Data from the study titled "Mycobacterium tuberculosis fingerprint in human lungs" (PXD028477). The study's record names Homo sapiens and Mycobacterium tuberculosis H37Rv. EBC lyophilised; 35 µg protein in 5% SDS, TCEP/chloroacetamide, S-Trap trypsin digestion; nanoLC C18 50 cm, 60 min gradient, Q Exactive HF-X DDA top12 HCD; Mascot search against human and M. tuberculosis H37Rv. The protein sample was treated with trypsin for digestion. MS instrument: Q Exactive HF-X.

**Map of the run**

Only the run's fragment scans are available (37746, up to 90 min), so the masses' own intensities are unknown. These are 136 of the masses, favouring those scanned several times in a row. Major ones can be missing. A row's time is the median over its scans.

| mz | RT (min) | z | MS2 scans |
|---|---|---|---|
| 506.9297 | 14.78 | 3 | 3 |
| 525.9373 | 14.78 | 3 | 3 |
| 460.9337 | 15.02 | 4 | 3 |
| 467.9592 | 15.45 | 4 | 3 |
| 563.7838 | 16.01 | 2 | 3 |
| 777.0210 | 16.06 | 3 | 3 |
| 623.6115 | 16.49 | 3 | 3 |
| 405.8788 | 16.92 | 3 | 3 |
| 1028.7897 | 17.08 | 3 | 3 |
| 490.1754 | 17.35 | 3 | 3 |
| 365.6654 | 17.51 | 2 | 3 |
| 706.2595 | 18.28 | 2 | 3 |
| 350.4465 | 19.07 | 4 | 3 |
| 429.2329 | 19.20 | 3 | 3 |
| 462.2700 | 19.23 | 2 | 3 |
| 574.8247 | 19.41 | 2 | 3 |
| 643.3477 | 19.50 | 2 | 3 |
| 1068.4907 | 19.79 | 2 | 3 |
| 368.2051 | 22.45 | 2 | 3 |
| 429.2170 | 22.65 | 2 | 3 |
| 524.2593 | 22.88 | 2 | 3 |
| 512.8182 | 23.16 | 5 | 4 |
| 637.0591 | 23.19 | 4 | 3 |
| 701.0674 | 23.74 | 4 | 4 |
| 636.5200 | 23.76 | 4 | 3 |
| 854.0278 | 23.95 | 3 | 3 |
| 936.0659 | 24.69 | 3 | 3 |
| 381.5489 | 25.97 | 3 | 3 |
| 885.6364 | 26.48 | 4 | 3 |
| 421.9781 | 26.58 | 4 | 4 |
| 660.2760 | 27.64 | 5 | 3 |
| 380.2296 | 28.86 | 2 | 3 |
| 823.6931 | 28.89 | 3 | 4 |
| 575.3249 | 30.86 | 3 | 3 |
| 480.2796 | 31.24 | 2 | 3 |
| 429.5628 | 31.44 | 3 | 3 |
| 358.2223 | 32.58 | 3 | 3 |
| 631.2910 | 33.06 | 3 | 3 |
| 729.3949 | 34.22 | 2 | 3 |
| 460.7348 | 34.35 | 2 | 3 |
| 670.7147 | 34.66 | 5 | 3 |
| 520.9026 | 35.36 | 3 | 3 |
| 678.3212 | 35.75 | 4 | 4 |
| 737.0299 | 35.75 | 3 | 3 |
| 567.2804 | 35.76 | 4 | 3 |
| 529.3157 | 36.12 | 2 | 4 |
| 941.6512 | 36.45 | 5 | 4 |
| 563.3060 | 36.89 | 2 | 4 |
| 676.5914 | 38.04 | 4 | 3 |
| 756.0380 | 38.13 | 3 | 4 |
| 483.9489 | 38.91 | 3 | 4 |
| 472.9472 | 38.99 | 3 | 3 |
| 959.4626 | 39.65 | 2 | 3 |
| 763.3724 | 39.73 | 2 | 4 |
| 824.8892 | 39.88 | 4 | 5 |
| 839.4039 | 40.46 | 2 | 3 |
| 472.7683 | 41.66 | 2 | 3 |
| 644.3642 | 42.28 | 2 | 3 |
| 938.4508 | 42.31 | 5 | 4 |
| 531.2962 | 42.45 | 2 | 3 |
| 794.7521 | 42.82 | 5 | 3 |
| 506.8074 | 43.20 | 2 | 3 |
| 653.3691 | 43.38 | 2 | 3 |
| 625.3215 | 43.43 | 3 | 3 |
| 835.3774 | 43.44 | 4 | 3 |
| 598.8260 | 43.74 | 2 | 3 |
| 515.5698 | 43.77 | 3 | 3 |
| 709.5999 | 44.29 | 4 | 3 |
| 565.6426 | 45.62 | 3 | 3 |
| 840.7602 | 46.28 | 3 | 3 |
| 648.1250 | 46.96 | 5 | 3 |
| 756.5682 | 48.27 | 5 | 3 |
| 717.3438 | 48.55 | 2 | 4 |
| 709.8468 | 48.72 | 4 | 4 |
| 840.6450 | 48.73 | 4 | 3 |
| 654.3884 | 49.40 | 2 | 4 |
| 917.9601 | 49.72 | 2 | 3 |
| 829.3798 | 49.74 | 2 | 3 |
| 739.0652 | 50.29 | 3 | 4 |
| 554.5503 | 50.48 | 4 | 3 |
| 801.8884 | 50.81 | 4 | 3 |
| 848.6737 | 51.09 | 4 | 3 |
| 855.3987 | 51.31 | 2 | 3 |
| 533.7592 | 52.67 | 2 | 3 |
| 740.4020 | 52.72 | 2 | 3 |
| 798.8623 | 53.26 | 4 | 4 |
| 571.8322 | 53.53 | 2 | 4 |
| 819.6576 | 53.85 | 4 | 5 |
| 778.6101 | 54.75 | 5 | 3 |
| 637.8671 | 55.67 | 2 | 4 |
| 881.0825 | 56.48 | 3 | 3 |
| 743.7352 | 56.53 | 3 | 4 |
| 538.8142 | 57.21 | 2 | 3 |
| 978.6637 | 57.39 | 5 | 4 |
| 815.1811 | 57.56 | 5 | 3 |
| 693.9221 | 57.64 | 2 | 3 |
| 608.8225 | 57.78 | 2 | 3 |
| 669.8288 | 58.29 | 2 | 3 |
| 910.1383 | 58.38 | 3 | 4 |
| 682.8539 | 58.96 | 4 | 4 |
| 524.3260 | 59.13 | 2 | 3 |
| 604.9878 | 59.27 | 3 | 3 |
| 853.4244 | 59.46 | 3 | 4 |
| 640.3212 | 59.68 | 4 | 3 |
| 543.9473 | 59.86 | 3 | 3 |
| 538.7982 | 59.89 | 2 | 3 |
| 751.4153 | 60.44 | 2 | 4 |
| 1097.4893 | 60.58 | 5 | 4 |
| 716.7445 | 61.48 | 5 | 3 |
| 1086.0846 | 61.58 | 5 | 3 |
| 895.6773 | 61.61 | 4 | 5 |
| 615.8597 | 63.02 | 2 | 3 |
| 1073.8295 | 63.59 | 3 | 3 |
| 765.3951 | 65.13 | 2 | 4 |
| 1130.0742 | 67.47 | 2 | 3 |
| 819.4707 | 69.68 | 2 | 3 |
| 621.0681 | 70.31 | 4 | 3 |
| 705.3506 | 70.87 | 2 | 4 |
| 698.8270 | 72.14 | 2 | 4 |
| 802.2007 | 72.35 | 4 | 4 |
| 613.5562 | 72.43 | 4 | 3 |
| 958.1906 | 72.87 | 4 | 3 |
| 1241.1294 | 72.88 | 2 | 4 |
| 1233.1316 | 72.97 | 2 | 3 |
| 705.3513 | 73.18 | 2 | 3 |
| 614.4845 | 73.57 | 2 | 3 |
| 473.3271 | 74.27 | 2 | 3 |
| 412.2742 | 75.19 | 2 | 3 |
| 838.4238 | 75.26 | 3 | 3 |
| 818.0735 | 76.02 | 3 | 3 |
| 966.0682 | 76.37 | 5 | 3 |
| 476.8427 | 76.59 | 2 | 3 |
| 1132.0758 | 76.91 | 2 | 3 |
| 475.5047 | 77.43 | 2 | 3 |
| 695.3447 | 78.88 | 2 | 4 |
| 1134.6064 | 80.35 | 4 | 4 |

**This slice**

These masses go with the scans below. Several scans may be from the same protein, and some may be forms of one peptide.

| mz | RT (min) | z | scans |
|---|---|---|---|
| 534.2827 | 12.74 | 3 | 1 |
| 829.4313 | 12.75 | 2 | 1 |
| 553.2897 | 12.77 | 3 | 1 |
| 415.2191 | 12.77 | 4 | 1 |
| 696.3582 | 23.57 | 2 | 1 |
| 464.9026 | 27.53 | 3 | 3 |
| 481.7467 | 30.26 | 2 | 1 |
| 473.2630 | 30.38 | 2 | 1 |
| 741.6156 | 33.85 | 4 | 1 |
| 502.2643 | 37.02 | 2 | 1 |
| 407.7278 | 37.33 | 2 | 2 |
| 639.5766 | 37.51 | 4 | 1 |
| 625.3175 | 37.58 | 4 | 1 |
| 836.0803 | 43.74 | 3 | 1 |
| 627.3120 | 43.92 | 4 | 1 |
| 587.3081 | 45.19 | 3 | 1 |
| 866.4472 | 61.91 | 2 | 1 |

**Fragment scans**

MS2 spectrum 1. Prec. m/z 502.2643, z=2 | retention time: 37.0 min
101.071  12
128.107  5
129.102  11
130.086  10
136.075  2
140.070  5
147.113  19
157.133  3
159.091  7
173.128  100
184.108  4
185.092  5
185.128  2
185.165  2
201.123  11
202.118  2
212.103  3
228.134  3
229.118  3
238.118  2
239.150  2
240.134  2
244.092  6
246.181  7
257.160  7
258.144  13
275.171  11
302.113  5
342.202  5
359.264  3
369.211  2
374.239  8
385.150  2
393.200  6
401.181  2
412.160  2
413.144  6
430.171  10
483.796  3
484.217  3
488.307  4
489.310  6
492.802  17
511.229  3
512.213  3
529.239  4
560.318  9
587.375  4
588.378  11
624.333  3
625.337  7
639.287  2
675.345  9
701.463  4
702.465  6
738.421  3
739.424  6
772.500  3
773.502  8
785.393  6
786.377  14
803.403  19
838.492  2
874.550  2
Peaks accounted for: 101.071 = imm Q | 129.102 = y1-H2O | 130.086 = y1-NH3 | 147.113 = y1 | 159.091 = imm W | 173.128 = a2 | 201.123 = b2 | 228.134 = internal VQ | 244.092 = internal QD | 257.160 = y2-H2O | 258.144 = y2-NH3 | 275.171 = y2 | 302.113 = internal DW | 374.239 = y3 | 393.200 = y6-H2O++ | 401.181 = internal DWV | 430.171 = internal QDW | 529.239 = internal QDWV | 560.318 = y4 | 675.345 = y5 | 785.393 = y6-H2O | 786.377 = y6-NH3 | 803.403 = y6
Candidate: SIQDWVQK [99%]
Source protein: Haptoglobin (HP, P00738)

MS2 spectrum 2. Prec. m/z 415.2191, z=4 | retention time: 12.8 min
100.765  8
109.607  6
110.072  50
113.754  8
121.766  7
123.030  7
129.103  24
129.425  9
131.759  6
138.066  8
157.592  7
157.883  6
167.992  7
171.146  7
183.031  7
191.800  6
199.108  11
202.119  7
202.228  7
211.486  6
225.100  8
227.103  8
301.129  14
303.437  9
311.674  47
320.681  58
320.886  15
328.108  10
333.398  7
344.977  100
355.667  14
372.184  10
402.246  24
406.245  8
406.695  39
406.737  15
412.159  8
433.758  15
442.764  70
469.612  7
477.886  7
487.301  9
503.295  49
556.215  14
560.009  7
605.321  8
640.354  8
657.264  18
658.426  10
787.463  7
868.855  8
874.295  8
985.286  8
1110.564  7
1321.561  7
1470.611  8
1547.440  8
Peaks accounted for: 110.072 = imm H | 129.103 = y1-H2O | 301.129 = b2 | 412.159 = b3-H2O | 433.758 = y7-H2O++ | 442.764 = y7++ | 556.215 = b5-H2O | 657.264 = b6-H2O | 658.426 = y5 | 787.463 = y6
Candidate: HYEGSTVPEK(cam)KTPK [20%]; or HYEGSTVPEKK(cam)TPK [20%]; or something unlisted [60%]
Localization is not certain.
Source protein: Haptoglobin (HP, P00738), if the peptide is right

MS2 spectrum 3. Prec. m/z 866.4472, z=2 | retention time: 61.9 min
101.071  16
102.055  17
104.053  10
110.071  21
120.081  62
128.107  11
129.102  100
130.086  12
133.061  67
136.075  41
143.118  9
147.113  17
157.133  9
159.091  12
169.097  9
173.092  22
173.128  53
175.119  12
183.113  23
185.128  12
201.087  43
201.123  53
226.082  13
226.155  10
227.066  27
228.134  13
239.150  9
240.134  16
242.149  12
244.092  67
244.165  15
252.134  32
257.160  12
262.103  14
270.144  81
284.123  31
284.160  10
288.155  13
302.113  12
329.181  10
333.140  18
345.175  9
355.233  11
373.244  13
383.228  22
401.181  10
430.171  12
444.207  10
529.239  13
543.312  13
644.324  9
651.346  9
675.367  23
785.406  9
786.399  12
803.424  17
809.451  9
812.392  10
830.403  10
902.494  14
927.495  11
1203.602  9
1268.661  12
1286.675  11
Peaks accounted for: 101.071 = imm Q | 102.055 = imm E | 133.061 = y1 | 157.133 = internal IA-CO | 159.091 = imm W | 173.092 = internal AE-CO | 173.128 = a2 | 183.113 = b2-H2O | 185.128 = internal IA | 201.087 = internal AE | 201.123 = b2 | 228.134 = internal VQ | 242.149 = internal IQ | 244.092 = y2-H2O | 257.160 = internal QK | 262.103 = y2 | 270.144 = b3-H2O | 288.155 = b3 | 302.113 = internal DW | 329.181 = internal SIQ | 333.140 = y3 | 383.228 = b4-H2O | 401.181 = internal DWV | 430.171 = internal QDW | 444.207 = internal SIQD | 529.239 = internal QDWV | 644.324 = b6 | 675.367 = y6 | 786.399 = y7-NH3 | 803.424 = y7 | 812.392 = b7-H2O | 830.403 = b7 | 902.494 = y8 | 1203.602 = y10 | 1268.661 = b11-H2O | 1286.675 = b11
Candidate: VTSIQDWVQKTIAEN [99%]
Source protein: Haptoglobin (HP, P00738)

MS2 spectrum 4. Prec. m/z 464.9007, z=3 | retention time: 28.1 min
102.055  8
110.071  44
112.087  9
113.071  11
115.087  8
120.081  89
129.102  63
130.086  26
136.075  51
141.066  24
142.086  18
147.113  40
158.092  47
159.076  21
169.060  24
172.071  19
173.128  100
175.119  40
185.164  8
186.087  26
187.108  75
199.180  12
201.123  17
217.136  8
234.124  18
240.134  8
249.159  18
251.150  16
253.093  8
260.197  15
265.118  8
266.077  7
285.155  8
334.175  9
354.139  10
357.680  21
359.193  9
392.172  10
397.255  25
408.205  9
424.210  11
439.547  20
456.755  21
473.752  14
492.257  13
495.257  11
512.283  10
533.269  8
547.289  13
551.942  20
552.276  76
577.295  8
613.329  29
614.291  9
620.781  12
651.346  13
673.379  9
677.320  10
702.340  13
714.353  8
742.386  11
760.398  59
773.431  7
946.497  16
Peaks accounted for: 110.071 = imm H | 120.081 = imm F | 129.102 = y1-H2O | 130.086 = y1-NH3 | 147.113 = y1 | 158.092 = a2 | 169.060 = b2-NH3 | 186.087 = b2 | 260.197 = y2 | 354.139 = internal TDH | 397.255 = y3 | 473.752 = y7++ | 495.257 = y4-NH3 | 512.283 = y4 | 547.289 = y8++ | 613.329 = y5 | 742.386 = y6-H2O | 760.398 = y6 | 946.497 = y7
Candidate: NANFK(cm)FTDHLK [75%]; or something unlisted [25%]
Source protein: Haptoglobin (HP, P00738), if the peptide is right

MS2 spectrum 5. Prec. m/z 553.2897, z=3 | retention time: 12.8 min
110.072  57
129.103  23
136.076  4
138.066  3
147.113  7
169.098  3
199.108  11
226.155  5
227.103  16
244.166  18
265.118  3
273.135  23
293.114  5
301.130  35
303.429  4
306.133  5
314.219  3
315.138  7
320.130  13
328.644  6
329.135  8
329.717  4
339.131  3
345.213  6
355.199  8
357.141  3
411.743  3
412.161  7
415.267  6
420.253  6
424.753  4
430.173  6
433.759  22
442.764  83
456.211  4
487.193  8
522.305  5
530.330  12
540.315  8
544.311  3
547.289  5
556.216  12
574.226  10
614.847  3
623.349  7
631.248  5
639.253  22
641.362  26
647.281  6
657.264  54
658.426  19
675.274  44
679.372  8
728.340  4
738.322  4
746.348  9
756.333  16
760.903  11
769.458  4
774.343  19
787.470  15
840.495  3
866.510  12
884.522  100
Peaks accounted for: 110.072 = imm H | 129.103 = y1-H2O | 136.076 = imm Y | 147.113 = y1 | 199.108 = internal TP | 226.155 = y2-H2O | 227.103 = internal PE | 244.166 = y2 | 265.118 = internal YE-CO | 273.135 = a2 | 293.114 = internal YE | 301.130 = b2 | 314.219 = internal KK(cam) | 329.135 = b6-H2O++ | 329.717 = y5++ | 345.213 = y3 | 355.199 = internal PEK | 412.161 = b3-H2O | 415.267 = internal KK(cam)T | 430.173 = b3 | 433.759 = y7-H2O++ | 442.764 = y7++ | 487.193 = b4 | 530.330 = y4 | 540.315 = internal PEKK(cam) | 544.311 = internal EKK(cam)T | 547.289 = p-H2O+++ | 556.216 = b5-H2O | 574.226 = b5 | 614.847 = y11++ | 641.362 = internal PEKK(cam)T | 647.281 = a6 | 657.264 = b6-H2O | 658.426 = y5 | 675.274 = b6 | 679.372 = y12++ | 746.348 = a7 | 756.333 = b7-H2O | 760.903 = y13++ | 769.458 = y6-H2O | 774.343 = b7 | 787.470 = y6 | 866.510 = y7-H2O | 884.522 = y7
Candidate: HYEGSTVPEKK(cam)TPK [85%]; or something unlisted [15%]
Source protein: Haptoglobin (HP, P00738)

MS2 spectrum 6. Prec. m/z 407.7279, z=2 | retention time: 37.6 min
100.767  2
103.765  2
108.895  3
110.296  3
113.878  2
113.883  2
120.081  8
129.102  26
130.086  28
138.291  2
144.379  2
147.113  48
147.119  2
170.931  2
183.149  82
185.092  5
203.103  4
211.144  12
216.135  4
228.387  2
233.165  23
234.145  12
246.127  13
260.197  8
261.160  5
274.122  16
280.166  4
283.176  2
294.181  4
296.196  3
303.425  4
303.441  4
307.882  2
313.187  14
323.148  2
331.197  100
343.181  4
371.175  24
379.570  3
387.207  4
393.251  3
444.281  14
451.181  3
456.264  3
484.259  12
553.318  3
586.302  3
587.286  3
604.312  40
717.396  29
Peaks accounted for: 129.102 = y1-H2O | 130.086 = y1-NH3 | 147.113 = y1 | 183.149 = a2 | 185.092 = internal PS | 211.144 = b2 | 216.135 = y2-H2O | 234.145 = y2 | 246.127 = internal IC(cam)-CO | 274.122 = internal IC(cam) | 313.187 = y3-H2O | 331.197 = y3 | 343.181 = a3 | 371.175 = b3 | 387.207 = internal IC(cam)L | 444.281 = y4 | 456.264 = a4 | 484.259 = b4 | 586.302 = y5-H2O | 587.286 = y5-NH3 | 604.312 = y5 | 717.396 = y6
Candidate: PIC(cam)LPSK [99%]
Source protein: Haptoglobin (HP, P00738) (or a close relative)

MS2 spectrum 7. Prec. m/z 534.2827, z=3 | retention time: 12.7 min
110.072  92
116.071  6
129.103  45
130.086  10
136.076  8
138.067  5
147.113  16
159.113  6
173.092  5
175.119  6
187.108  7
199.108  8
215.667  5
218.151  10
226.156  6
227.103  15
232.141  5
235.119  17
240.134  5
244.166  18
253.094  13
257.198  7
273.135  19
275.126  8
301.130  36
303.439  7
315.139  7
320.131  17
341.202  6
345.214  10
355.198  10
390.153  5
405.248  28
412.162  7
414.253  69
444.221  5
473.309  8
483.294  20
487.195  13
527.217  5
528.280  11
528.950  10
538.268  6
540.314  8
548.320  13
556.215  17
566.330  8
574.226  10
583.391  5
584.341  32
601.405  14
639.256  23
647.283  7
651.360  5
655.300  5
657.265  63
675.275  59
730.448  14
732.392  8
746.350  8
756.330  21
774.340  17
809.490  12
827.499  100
Relative to scan 5, the neutral mass is about 57.02 Da lighter. Recurring here: scan 5's b2, b4, b5, b6, b7, y1, y2 and y3. Moved by the same mass, divided by the ion's charge: that scan's y4 to 473.309, y5 to 601.405, y6 to 730.448, y7 to 827.499, y7++ to 414.253.
Peaks accounted for: 110.072 = imm H | 129.103 = y1-H2O | 130.086 = y1-NH3 | 136.076 = imm Y | 147.113 = y1 | 199.108 = internal TP | 226.156 = y2-H2O | 227.103 = internal PE | 244.166 = y2 | 257.198 = internal KK | 273.135 = a2 | 301.130 = b2 | 345.214 = y3 | 355.198 = internal PEK | 405.248 = y7-H2O++ | 412.162 = b3-H2O | 414.253 = y7++ | 473.309 = y4 | 483.294 = internal PEKK | 487.195 = b4 | 528.280 = p-H2O+++ | 556.215 = b5-H2O | 574.226 = b5 | 583.391 = y5-H2O | 584.341 = internal PEKKT | 601.405 = y5 | 647.283 = a6 | 657.265 = b6-H2O | 675.275 = b6 | 730.448 = y6 | 732.392 = y13++ | 746.350 = a7 | 756.330 = b7-H2O | 774.340 = b7 | 809.490 = y7-H2O | 827.499 = y7
Candidate: HYEGSTVPEKKTPK [99%]
Source protein: Haptoglobin (HP, P00738)

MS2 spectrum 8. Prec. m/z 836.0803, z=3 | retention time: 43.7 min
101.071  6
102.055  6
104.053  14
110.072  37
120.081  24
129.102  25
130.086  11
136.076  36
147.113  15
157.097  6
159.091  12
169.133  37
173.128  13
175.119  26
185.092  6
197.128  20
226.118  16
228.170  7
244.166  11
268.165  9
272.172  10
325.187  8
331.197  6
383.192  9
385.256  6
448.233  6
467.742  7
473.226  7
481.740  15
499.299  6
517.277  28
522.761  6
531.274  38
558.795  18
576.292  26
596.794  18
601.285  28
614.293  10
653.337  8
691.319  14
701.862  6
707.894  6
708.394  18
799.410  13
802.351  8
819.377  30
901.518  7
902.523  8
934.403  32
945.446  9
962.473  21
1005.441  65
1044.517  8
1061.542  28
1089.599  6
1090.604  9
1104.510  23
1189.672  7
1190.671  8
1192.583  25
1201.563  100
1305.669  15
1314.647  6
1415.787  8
Peaks accounted for: 101.071 = imm Q | 104.053 = imm M | 110.072 = imm H | 120.081 = imm F | 136.076 = imm Y | 169.133 = internal PV-CO | 175.119 = y1 | 197.128 = internal PV | 268.165 = internal PVA | 383.192 = internal PVAD | 448.233 = y3 | 473.226 = b7-NH3++ | 481.740 = b7++ | 522.761 = b8-NH3++ | 531.274 = b8++ | 576.292 = y4 | 596.794 = b9++ | 601.285 = y10++ | 614.293 = b5 | 653.337 = b10++ | 691.319 = y5 | 701.862 = b11++ | 799.410 = b6 | 802.351 = y6-NH3 | 819.377 = y6 | 934.403 = y7 | 945.446 = b7-NH3 | 962.473 = b7 | 1005.441 = y8 | 1044.517 = b8-NH3 | 1061.542 = b8 | 1104.510 = y9 | 1192.583 = b9 | 1201.563 = y10 | 1305.669 = b10 | 1314.647 = y11
Candidate: FTDHLK(cam)YVMLPVADQDQC(cam)IR [85%]; or something unlisted [15%]
Source protein: Haptoglobin (HP, P00738)

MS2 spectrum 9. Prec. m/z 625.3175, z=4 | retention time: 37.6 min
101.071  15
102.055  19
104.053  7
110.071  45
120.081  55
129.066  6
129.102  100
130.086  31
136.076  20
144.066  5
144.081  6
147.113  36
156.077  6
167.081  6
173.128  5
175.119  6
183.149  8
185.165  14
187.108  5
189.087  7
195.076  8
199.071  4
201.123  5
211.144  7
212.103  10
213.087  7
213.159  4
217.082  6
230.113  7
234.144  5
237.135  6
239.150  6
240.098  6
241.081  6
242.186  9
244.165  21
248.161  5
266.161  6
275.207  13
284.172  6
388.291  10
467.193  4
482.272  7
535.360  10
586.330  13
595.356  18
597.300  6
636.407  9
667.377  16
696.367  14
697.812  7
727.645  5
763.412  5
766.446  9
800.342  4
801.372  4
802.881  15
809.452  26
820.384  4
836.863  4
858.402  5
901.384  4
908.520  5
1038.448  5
Peaks accounted for: 101.071 = imm Q | 102.055 = imm E | 104.053 = imm M | 110.071 = imm H | 120.081 = imm F | 129.102 = y1-H2O | 130.086 = y1-NH3 | 147.113 = y1 | 234.144 = y2 | 667.377 = b7 | 697.812 = y12++ | 766.446 = b8 | 800.342 = y7 | 802.881 = y14++ | 858.402 = y15-NH3++ | 901.384 = y8 | 1038.448 = y9
Candidate: TPKSPVGVQPILNEHTFC(cam)AGMSK [90%]
Source protein: Haptoglobin (HP, P00738)

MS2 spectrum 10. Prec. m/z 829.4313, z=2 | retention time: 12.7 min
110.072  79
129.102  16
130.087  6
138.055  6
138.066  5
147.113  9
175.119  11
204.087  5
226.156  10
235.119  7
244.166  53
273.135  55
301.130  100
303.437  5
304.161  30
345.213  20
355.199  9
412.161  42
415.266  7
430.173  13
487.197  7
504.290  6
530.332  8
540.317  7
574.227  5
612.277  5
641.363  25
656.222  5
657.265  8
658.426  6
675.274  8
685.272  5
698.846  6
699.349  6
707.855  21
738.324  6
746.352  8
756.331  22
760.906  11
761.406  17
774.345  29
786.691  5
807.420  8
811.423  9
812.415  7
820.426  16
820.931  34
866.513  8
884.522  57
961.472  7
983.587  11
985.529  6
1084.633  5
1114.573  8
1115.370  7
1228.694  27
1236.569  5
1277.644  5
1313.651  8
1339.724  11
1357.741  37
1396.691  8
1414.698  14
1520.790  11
The same neutral mass as scan 5, at another charge and at about the same time. The peaks in common include that scan's b7, y1, y2, y3, y4, y5, y7 and y13++.
Peaks accounted for: 110.072 = imm H | 129.102 = y1-H2O | 130.087 = y1-NH3 | 147.113 = y1 | 226.156 = y2-H2O | 244.166 = y2 | 273.135 = a2 | 301.130 = b2 | 345.213 = y3 | 355.199 = internal PEK | 412.161 = b3-H2O | 415.266 = internal KK(cam)T | 430.173 = b3 | 487.197 = b4 | 530.332 = y4 | 540.317 = internal PEKK(cam) | 574.227 = b5 | 641.363 = internal PEKK(cam)T | 657.265 = b6-H2O | 658.426 = y5 | 675.274 = b6 | 698.846 = b12-H2O++ | 699.349 = b12-H2O++ iso1 | 707.855 = b12++ | 746.352 = a7 | 756.331 = b7-H2O | 760.906 = y13++ | 761.406 = y13++ iso1 | 774.345 = b7 | 820.426 = p-H2O++ | 866.513 = y7-H2O | 884.522 = y7 | 983.587 = y8 | 1084.633 = y9 | 1228.694 = y11 | 1313.651 = b11 | 1339.724 = y12-H2O | 1357.741 = y12 | 1396.691 = b12-H2O | 1414.698 = b12 | 1520.790 = y13
Candidate: HYEGSTVPEKK(cam)TPK [70%]; or something unlisted [30%]
Source protein: Haptoglobin (HP, P00738), if the peptide is right

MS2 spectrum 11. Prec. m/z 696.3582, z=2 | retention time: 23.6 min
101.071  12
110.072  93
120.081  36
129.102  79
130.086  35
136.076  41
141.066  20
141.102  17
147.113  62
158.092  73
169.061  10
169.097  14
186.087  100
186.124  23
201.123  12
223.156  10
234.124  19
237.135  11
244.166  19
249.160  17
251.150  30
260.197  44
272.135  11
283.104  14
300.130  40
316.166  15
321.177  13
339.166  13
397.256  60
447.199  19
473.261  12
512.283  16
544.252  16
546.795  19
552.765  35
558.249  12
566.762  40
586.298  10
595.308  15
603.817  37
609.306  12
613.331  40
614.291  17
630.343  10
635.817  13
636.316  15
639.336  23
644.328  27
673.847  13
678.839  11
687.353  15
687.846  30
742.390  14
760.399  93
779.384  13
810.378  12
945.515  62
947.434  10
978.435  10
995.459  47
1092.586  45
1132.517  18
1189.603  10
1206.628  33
Peaks accounted for: 110.072 = imm H | 120.081 = imm F | 129.102 = y1-H2O | 130.086 = y1-NH3 | 147.113 = y1 | 158.092 = a2 | 169.061 = b2-NH3 | 186.087 = b2 | 223.156 = internal HL-CO | 251.150 = internal HL | 260.197 = y2 | 272.135 = a3 | 283.104 = b3-NH3 | 300.130 = b3 | 397.256 = y3 | 447.199 = b4 | 473.261 = y7++ | 512.283 = y4 | 546.795 = y8++ | 558.249 = b9-NH3++ | 566.762 = b9++ | 603.817 = y9++ | 613.331 = y5 | 639.336 = y10++ | 687.353 = p-H2O++ | 687.846 = p-NH3++ | 742.390 = y6-H2O | 760.399 = y6 | 779.384 = b6 | 945.515 = y7 | 978.435 = b8-NH3 | 995.459 = b8 | 1092.586 = y8 | 1132.517 = b9 | 1189.603 = y9-NH3 | 1206.628 = y9
Candidate: NANFK(cam)FTDHLK [90%]
Source protein: Haptoglobin (HP, P00738)

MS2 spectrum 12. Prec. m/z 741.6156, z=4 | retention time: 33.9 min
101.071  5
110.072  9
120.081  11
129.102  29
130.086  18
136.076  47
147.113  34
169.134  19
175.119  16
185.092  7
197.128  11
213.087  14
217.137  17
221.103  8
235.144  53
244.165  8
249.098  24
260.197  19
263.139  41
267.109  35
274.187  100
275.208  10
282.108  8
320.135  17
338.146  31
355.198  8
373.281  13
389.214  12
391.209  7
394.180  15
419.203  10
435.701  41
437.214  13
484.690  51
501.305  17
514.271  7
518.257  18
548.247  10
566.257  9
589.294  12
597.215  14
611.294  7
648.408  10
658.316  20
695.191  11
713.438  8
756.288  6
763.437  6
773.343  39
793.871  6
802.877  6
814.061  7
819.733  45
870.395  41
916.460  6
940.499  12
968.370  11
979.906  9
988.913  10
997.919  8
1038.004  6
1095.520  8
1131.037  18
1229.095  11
Peaks accounted for: 101.071 = imm Q | 110.072 = imm H | 129.102 = y1-H2O | 130.086 = y1-NH3 | 136.076 = imm Y | 147.113 = y1 | 235.144 = a2 | 263.139 = b2 | 275.208 = y2 | 355.198 = internal PEK | 394.180 = b3 | 501.305 = y4 | 819.733 = y21+++ | 916.460 = y15++ | 1038.004 = y17++ | 1095.520 = y18++ | 1131.037 = y19++ | 1229.095 = y21++
Candidate: YVMLPVADQDQC(cam)IRHYEGSTVPEKK [90%]
Source protein: Haptoglobin (HP, P00738)

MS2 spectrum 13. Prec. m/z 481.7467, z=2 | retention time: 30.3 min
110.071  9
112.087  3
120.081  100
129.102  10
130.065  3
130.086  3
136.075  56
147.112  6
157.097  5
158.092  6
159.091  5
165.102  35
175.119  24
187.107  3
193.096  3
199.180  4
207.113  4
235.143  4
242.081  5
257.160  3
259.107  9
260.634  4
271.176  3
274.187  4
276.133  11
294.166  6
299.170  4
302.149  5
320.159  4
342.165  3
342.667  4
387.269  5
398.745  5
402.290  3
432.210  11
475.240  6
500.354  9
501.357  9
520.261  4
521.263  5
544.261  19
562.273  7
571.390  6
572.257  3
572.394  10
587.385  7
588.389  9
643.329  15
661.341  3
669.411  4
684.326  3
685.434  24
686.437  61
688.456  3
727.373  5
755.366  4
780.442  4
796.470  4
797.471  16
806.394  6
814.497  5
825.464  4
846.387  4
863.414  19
Peaks accounted for: 112.087 = imm R-NH3 | 129.102 = a2 | 136.075 = imm Y | 157.097 = b2 | 158.092 = y1-NH3 | 159.091 = imm W | 175.119 = y1 | 302.149 = b3-H2O | 320.159 = b3 | 432.210 = y8++ | 475.240 = y4 | 544.261 = y5 | 643.329 = y6 | 806.394 = y7 | 846.387 = y8-NH3 | 863.414 = y8
Candidate: VGYVS(-h2o)GWGR [90%]
Source protein: Haptoglobin (HP, P00738)

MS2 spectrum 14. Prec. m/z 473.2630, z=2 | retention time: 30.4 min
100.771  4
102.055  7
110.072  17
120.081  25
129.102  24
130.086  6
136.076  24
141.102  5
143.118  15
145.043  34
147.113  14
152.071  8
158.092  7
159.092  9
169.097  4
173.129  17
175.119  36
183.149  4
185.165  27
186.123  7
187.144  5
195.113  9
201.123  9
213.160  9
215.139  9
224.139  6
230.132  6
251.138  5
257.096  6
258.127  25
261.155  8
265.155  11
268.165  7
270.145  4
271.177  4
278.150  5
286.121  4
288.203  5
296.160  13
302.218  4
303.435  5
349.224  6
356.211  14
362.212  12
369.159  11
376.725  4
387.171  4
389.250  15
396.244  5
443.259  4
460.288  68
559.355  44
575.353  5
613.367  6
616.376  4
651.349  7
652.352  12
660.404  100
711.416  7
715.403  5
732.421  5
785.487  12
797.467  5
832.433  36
Peaks accounted for: 158.092 = y1-NH3 | 175.119 = y1 | 258.127 = a3 | 271.177 = y2-NH3 | 286.121 = b3 | 288.203 = y2 | 369.159 = b4-H2O | 387.171 = b4 | 389.250 = y3 | 443.259 = y4-NH3 | 460.288 = y4 | 559.355 = y5 | 660.404 = y6
Candidate: MPGTVATLR [99%]
Source protein: Transmembrane protein 198 (TMEM198, Q66K66)

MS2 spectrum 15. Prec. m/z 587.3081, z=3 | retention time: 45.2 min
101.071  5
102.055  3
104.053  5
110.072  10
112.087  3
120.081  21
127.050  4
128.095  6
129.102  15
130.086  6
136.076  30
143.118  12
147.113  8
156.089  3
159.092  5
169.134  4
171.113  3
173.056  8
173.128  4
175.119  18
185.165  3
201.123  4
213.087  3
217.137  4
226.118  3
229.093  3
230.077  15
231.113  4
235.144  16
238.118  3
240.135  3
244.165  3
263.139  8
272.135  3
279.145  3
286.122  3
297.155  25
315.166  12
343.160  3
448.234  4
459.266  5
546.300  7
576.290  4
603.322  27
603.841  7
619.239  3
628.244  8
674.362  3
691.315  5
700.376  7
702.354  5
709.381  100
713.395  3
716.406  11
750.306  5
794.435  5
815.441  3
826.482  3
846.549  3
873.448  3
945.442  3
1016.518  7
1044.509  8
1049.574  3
Peaks accounted for: 112.087 = imm R-NH3 | 120.081 = imm F | 143.118 = internal GI-CO | 171.113 = internal GI | 173.056 = b2 | 175.119 = y1 | 213.087 = internal PD | 230.077 = b3 | 272.135 = y2-NH3 | 315.166 = a4 | 343.160 = b4 | 459.266 = y4 | 546.300 = y5 | 603.322 = y6 | 700.376 = y13-H2O++ | 702.354 = internal PDRFSV | 709.381 = y13++ | 716.406 = y7 | 794.435 = y15++ | 945.442 = b9 | 1016.518 = a10 | 1044.509 = b10 | 1049.574 = y10
Candidate: GDGIPDRFSVLGSGLNR [99%]
Source protein: Immunoglobulin lambda variable 9-49 (IGLV9-49, A0A0B4J1Y8)

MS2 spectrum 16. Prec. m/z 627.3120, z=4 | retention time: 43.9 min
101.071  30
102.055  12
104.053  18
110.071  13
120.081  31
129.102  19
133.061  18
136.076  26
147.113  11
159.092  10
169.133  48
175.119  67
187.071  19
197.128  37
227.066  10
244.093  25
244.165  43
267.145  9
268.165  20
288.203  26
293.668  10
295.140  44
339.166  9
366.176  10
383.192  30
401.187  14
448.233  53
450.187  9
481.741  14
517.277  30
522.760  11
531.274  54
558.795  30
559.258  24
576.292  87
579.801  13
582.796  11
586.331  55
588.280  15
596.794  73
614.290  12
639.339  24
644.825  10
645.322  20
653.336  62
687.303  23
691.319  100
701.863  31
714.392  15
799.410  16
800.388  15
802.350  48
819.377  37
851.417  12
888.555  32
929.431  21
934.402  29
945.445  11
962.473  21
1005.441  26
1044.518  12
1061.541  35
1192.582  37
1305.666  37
Same neutral mass as scan 8, at another charge and at about the same time. Recurring here: that scan's b11++, y1, y3, y4, y5, y6, y7 and y8.
Peaks accounted for: 101.071 = imm Q | 104.053 = imm M | 110.071 = imm H | 120.081 = imm F | 136.076 = imm Y | 169.133 = internal PV-CO | 175.119 = y1 | 187.071 = internal AD | 197.128 = internal PV | 244.093 = internal DQ | 268.165 = internal PVA | 288.203 = y2 | 366.176 = internal DHL | 383.192 = internal PVAD | 401.187 = y6-H2O++ | 448.233 = y3 | 481.741 = b7++ | 522.760 = b8-NH3++ | 531.274 = b8++ | 576.292 = y4 | 588.280 = b9-NH3++ | 596.794 = b9++ | 614.290 = b5 | 644.825 = b10-NH3++ | 653.336 = b10++ | 691.319 = y5 | 701.863 = b11++ | 799.410 = b6 | 802.350 = y6-NH3 | 819.377 = y6 | 934.402 = y7 | 945.445 = b7-NH3 | 962.473 = b7 | 1005.441 = y8 | 1044.518 = b8-NH3 | 1061.541 = b8 | 1192.582 = b9 | 1305.666 = b10
Candidate: FTDHLK(cam)YVMLPVADQDQC(cam)IR [75%]; or FTDH(cam)LKYVMLPVADQDQC(cam)IR [5%]; or something unlisted [20%]
Localization is not certain.
Source protein: Haptoglobin (HP, P00738), if the peptide is right

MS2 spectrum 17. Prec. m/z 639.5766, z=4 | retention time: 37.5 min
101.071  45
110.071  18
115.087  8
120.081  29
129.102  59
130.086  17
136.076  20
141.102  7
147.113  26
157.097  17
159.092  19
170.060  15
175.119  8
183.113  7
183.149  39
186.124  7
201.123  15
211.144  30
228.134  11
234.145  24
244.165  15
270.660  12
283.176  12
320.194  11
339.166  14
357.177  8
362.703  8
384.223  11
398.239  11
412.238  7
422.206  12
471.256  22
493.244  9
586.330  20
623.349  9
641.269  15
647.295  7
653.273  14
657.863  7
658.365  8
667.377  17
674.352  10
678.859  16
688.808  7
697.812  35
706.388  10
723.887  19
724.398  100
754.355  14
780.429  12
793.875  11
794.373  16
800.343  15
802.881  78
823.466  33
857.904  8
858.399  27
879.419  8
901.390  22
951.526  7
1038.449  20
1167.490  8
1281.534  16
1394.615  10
Peaks accounted for: 101.071 = imm Q | 110.071 = imm H | 120.081 = imm F | 129.102 = y1-H2O | 130.086 = y1-NH3 | 147.113 = y1 | 157.097 = internal VG | 183.149 = internal PI-CO | 211.144 = internal PI | 228.134 = internal VQ | 234.145 = y2 | 283.176 = internal PK(cam) | 339.166 = internal LNE-H2O | 357.177 = internal LNE | 362.703 = b7++ | 384.223 = b3 | 412.238 = b8++ | 422.206 = y4 | 471.256 = b4 | 493.244 = y5 | 623.349 = internal PK(cam)SPVG | 641.269 = y11++ | 653.273 = y6 | 667.377 = b6 | 688.808 = y12-H2O++ | 697.812 = y12++ | 706.388 = b7-H2O | 724.398 = b7 | 754.355 = y13++ | 793.875 = y14-H2O++ | 794.373 = y14-NH3++ | 800.343 = y7 | 802.881 = y14++ | 823.466 = b8 | 857.904 = y15-H2O++ | 858.399 = y15-NH3++ | 901.390 = y8 | 951.526 = b9 | 1038.449 = y9 | 1167.490 = y10 | 1281.534 = y11 | 1394.615 = y12
Candidate: TPK(cam)SPVGVQPILNEHTFC(cam)AGMSK [35%]; or (cam)-TPKSPVGVQPILNEHTFC(cam)AGMSK [35%]; or something unlisted [30%]
Localization is not certain.
Source protein: Haptoglobin (HP, P00738), if the peptide is right

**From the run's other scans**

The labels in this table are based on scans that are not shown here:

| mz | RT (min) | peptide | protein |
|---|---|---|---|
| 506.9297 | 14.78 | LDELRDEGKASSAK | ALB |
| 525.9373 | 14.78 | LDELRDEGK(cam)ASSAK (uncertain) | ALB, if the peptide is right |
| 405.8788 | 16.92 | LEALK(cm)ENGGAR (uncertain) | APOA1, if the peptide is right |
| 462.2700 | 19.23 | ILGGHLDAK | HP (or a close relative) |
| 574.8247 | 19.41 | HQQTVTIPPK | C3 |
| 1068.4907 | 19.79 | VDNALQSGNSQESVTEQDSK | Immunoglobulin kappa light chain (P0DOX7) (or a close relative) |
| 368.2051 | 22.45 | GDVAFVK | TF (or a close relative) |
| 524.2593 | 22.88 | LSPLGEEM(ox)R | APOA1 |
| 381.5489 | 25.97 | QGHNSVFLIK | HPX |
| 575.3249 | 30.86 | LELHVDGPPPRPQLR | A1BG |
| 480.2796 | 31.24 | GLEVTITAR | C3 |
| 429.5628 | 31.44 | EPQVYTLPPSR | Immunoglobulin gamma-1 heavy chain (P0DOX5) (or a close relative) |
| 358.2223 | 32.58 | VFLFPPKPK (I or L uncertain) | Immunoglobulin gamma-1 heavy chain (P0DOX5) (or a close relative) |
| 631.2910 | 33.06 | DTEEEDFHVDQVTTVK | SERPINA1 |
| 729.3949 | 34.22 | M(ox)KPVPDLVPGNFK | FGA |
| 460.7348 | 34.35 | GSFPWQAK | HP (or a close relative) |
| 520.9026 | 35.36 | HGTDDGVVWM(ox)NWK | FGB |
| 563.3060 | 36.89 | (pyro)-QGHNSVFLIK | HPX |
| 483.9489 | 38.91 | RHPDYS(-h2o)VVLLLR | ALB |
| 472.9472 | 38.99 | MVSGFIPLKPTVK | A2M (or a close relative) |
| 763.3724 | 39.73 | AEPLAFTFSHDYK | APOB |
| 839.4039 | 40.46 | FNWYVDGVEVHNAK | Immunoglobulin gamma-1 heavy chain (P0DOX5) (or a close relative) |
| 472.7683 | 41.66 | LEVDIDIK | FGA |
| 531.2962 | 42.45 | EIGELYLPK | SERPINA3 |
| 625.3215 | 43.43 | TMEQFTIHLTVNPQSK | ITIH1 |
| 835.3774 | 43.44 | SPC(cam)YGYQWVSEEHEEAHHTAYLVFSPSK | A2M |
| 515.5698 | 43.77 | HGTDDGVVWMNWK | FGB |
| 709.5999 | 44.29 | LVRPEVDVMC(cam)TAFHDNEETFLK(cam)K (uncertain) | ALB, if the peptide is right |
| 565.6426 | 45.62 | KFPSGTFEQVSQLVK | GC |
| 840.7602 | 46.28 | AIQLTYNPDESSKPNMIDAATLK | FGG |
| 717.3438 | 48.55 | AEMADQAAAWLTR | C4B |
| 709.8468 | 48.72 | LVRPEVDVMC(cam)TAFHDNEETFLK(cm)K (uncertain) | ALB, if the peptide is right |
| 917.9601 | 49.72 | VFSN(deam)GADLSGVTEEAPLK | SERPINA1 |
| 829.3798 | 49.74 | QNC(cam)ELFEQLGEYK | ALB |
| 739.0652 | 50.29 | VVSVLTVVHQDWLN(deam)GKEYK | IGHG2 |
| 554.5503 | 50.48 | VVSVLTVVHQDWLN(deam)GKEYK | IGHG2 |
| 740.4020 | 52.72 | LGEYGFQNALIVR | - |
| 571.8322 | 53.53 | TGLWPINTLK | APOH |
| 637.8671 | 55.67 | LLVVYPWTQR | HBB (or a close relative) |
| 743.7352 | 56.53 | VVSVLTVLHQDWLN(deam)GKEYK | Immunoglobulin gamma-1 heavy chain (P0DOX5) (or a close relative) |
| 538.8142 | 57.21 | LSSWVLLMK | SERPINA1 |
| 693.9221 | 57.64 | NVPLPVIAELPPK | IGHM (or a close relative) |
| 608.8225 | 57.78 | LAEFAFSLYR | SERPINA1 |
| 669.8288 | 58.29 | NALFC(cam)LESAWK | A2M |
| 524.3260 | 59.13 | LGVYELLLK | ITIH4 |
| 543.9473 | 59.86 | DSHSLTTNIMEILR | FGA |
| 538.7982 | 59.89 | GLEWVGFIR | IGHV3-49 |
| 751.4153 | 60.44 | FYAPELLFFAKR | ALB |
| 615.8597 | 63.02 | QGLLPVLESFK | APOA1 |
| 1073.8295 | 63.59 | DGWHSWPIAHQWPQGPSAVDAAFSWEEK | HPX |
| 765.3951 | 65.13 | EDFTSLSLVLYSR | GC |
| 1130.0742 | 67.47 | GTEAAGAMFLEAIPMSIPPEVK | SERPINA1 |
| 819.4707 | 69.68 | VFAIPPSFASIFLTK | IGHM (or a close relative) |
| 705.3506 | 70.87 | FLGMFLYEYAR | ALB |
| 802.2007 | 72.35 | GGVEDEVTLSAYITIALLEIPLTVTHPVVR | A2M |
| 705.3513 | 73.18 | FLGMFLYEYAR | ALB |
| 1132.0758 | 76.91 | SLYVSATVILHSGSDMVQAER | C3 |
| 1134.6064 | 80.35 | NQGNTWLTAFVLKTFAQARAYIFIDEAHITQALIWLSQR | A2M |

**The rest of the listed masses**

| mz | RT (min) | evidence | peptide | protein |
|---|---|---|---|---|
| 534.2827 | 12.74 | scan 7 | HYEGSTVPEKKTPK | HP |
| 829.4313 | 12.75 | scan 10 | HYEGSTVPEKK(cam)TPK (uncertain) | HP, if the peptide is right |
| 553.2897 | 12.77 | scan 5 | HYEGSTVPEKK(cam)TPK | HP |
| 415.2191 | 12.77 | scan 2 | HYEGSTVPEK(cam)KTPK (only a guess) | HP, if the peptide is right |
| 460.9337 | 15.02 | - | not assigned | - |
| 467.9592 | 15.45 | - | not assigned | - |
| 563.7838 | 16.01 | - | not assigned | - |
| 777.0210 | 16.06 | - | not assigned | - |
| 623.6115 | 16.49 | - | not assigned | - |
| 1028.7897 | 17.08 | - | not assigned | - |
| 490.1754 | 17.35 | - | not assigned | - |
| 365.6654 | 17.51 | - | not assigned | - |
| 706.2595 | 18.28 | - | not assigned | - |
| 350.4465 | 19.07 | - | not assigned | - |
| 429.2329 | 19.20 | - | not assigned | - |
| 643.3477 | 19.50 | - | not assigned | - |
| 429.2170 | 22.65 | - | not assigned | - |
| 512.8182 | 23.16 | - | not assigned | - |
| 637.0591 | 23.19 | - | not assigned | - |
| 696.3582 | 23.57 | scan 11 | NANFK(cam)FTDHLK | HP |
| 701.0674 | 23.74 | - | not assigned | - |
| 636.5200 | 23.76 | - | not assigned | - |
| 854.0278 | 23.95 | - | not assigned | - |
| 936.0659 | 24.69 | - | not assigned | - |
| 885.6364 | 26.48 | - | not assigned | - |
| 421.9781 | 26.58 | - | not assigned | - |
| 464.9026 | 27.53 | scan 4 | NANFK(cm)FTDHLK (uncertain) | HP, if the peptide is right |
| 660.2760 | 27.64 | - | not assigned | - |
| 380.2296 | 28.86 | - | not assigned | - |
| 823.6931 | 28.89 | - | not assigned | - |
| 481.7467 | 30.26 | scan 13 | VGYVS(-h2o)GWGR | HP |
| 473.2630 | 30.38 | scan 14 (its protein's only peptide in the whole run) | MPGTVATLR | TMEM198 (rests on one peptide) |
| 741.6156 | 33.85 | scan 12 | YVMLPVADQDQC(cam)IRHYEGSTVPEKK | HP |
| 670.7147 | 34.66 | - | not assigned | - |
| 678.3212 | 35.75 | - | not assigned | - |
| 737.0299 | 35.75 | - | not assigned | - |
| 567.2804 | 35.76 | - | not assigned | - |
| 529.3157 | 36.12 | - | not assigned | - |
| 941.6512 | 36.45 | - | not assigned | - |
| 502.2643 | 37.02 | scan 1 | SIQDWVQK | HP |
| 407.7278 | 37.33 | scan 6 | PIC(cam)LPSK | HP (or a close relative) |
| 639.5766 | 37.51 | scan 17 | TPK(cam)SPVGVQPILNEHTFC(cam)AGMSK (only a guess) | HP, if the peptide is right |
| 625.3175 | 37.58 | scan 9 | TPKSPVGVQPILNEHTFC(cam)AGMSK | HP |
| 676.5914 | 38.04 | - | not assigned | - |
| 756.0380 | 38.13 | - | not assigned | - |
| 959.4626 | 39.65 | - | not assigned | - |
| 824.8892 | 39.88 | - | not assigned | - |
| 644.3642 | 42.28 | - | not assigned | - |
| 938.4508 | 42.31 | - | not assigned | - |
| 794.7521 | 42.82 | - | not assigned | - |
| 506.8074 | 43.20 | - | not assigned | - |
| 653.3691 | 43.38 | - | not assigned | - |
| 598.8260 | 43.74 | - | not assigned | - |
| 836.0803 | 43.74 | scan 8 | FTDHLK(cam)YVMLPVADQDQC(cam)IR | HP |
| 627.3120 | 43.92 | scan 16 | FTDHLK(cam)YVMLPVADQDQC(cam)IR (uncertain) | HP, if the peptide is right |
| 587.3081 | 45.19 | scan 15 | GDGIPDRFSVLGSGLNR | IGLV9-49 |
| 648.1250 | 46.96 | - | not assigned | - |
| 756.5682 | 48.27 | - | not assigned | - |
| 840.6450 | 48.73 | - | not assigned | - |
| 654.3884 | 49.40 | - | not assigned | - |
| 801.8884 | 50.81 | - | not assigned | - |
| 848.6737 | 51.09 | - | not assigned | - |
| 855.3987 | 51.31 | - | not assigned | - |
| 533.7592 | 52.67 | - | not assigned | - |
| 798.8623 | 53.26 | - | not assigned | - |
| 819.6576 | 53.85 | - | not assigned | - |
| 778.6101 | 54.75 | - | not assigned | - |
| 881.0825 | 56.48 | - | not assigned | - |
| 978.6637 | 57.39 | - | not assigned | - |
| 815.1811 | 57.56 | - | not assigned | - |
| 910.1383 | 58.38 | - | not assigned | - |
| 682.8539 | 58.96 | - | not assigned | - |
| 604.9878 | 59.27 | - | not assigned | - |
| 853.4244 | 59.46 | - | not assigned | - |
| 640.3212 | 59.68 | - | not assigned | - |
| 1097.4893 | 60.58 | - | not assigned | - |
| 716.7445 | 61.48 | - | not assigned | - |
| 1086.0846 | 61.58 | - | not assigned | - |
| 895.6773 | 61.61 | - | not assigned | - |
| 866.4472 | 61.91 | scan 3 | VTSIQDWVQKTIAEN | HP |
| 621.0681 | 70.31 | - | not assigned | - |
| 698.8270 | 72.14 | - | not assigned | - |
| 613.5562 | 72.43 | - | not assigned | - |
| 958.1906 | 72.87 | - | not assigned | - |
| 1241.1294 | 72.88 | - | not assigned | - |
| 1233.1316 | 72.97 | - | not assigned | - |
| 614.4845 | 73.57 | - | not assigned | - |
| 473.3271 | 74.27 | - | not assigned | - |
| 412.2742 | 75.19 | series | likely a PEG-type polymer or detergent, in a series with steps of C2H4O | - |
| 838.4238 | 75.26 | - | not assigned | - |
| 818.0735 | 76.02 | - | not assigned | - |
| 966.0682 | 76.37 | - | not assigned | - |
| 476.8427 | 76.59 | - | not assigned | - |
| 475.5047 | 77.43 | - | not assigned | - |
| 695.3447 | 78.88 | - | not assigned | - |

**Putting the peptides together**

- Scans 1, 3, 5, 6, 7, 8, 9, 11, 12 and 13: 9 peptides of Haptoglobin (HP, P00738). These scans cover residues 264-270, 278-345 and 392-406 of its 406 residues. 1 of the peptides could also come from a close relative. Scans 2, 4, 10, 16 and 17 may belong here too.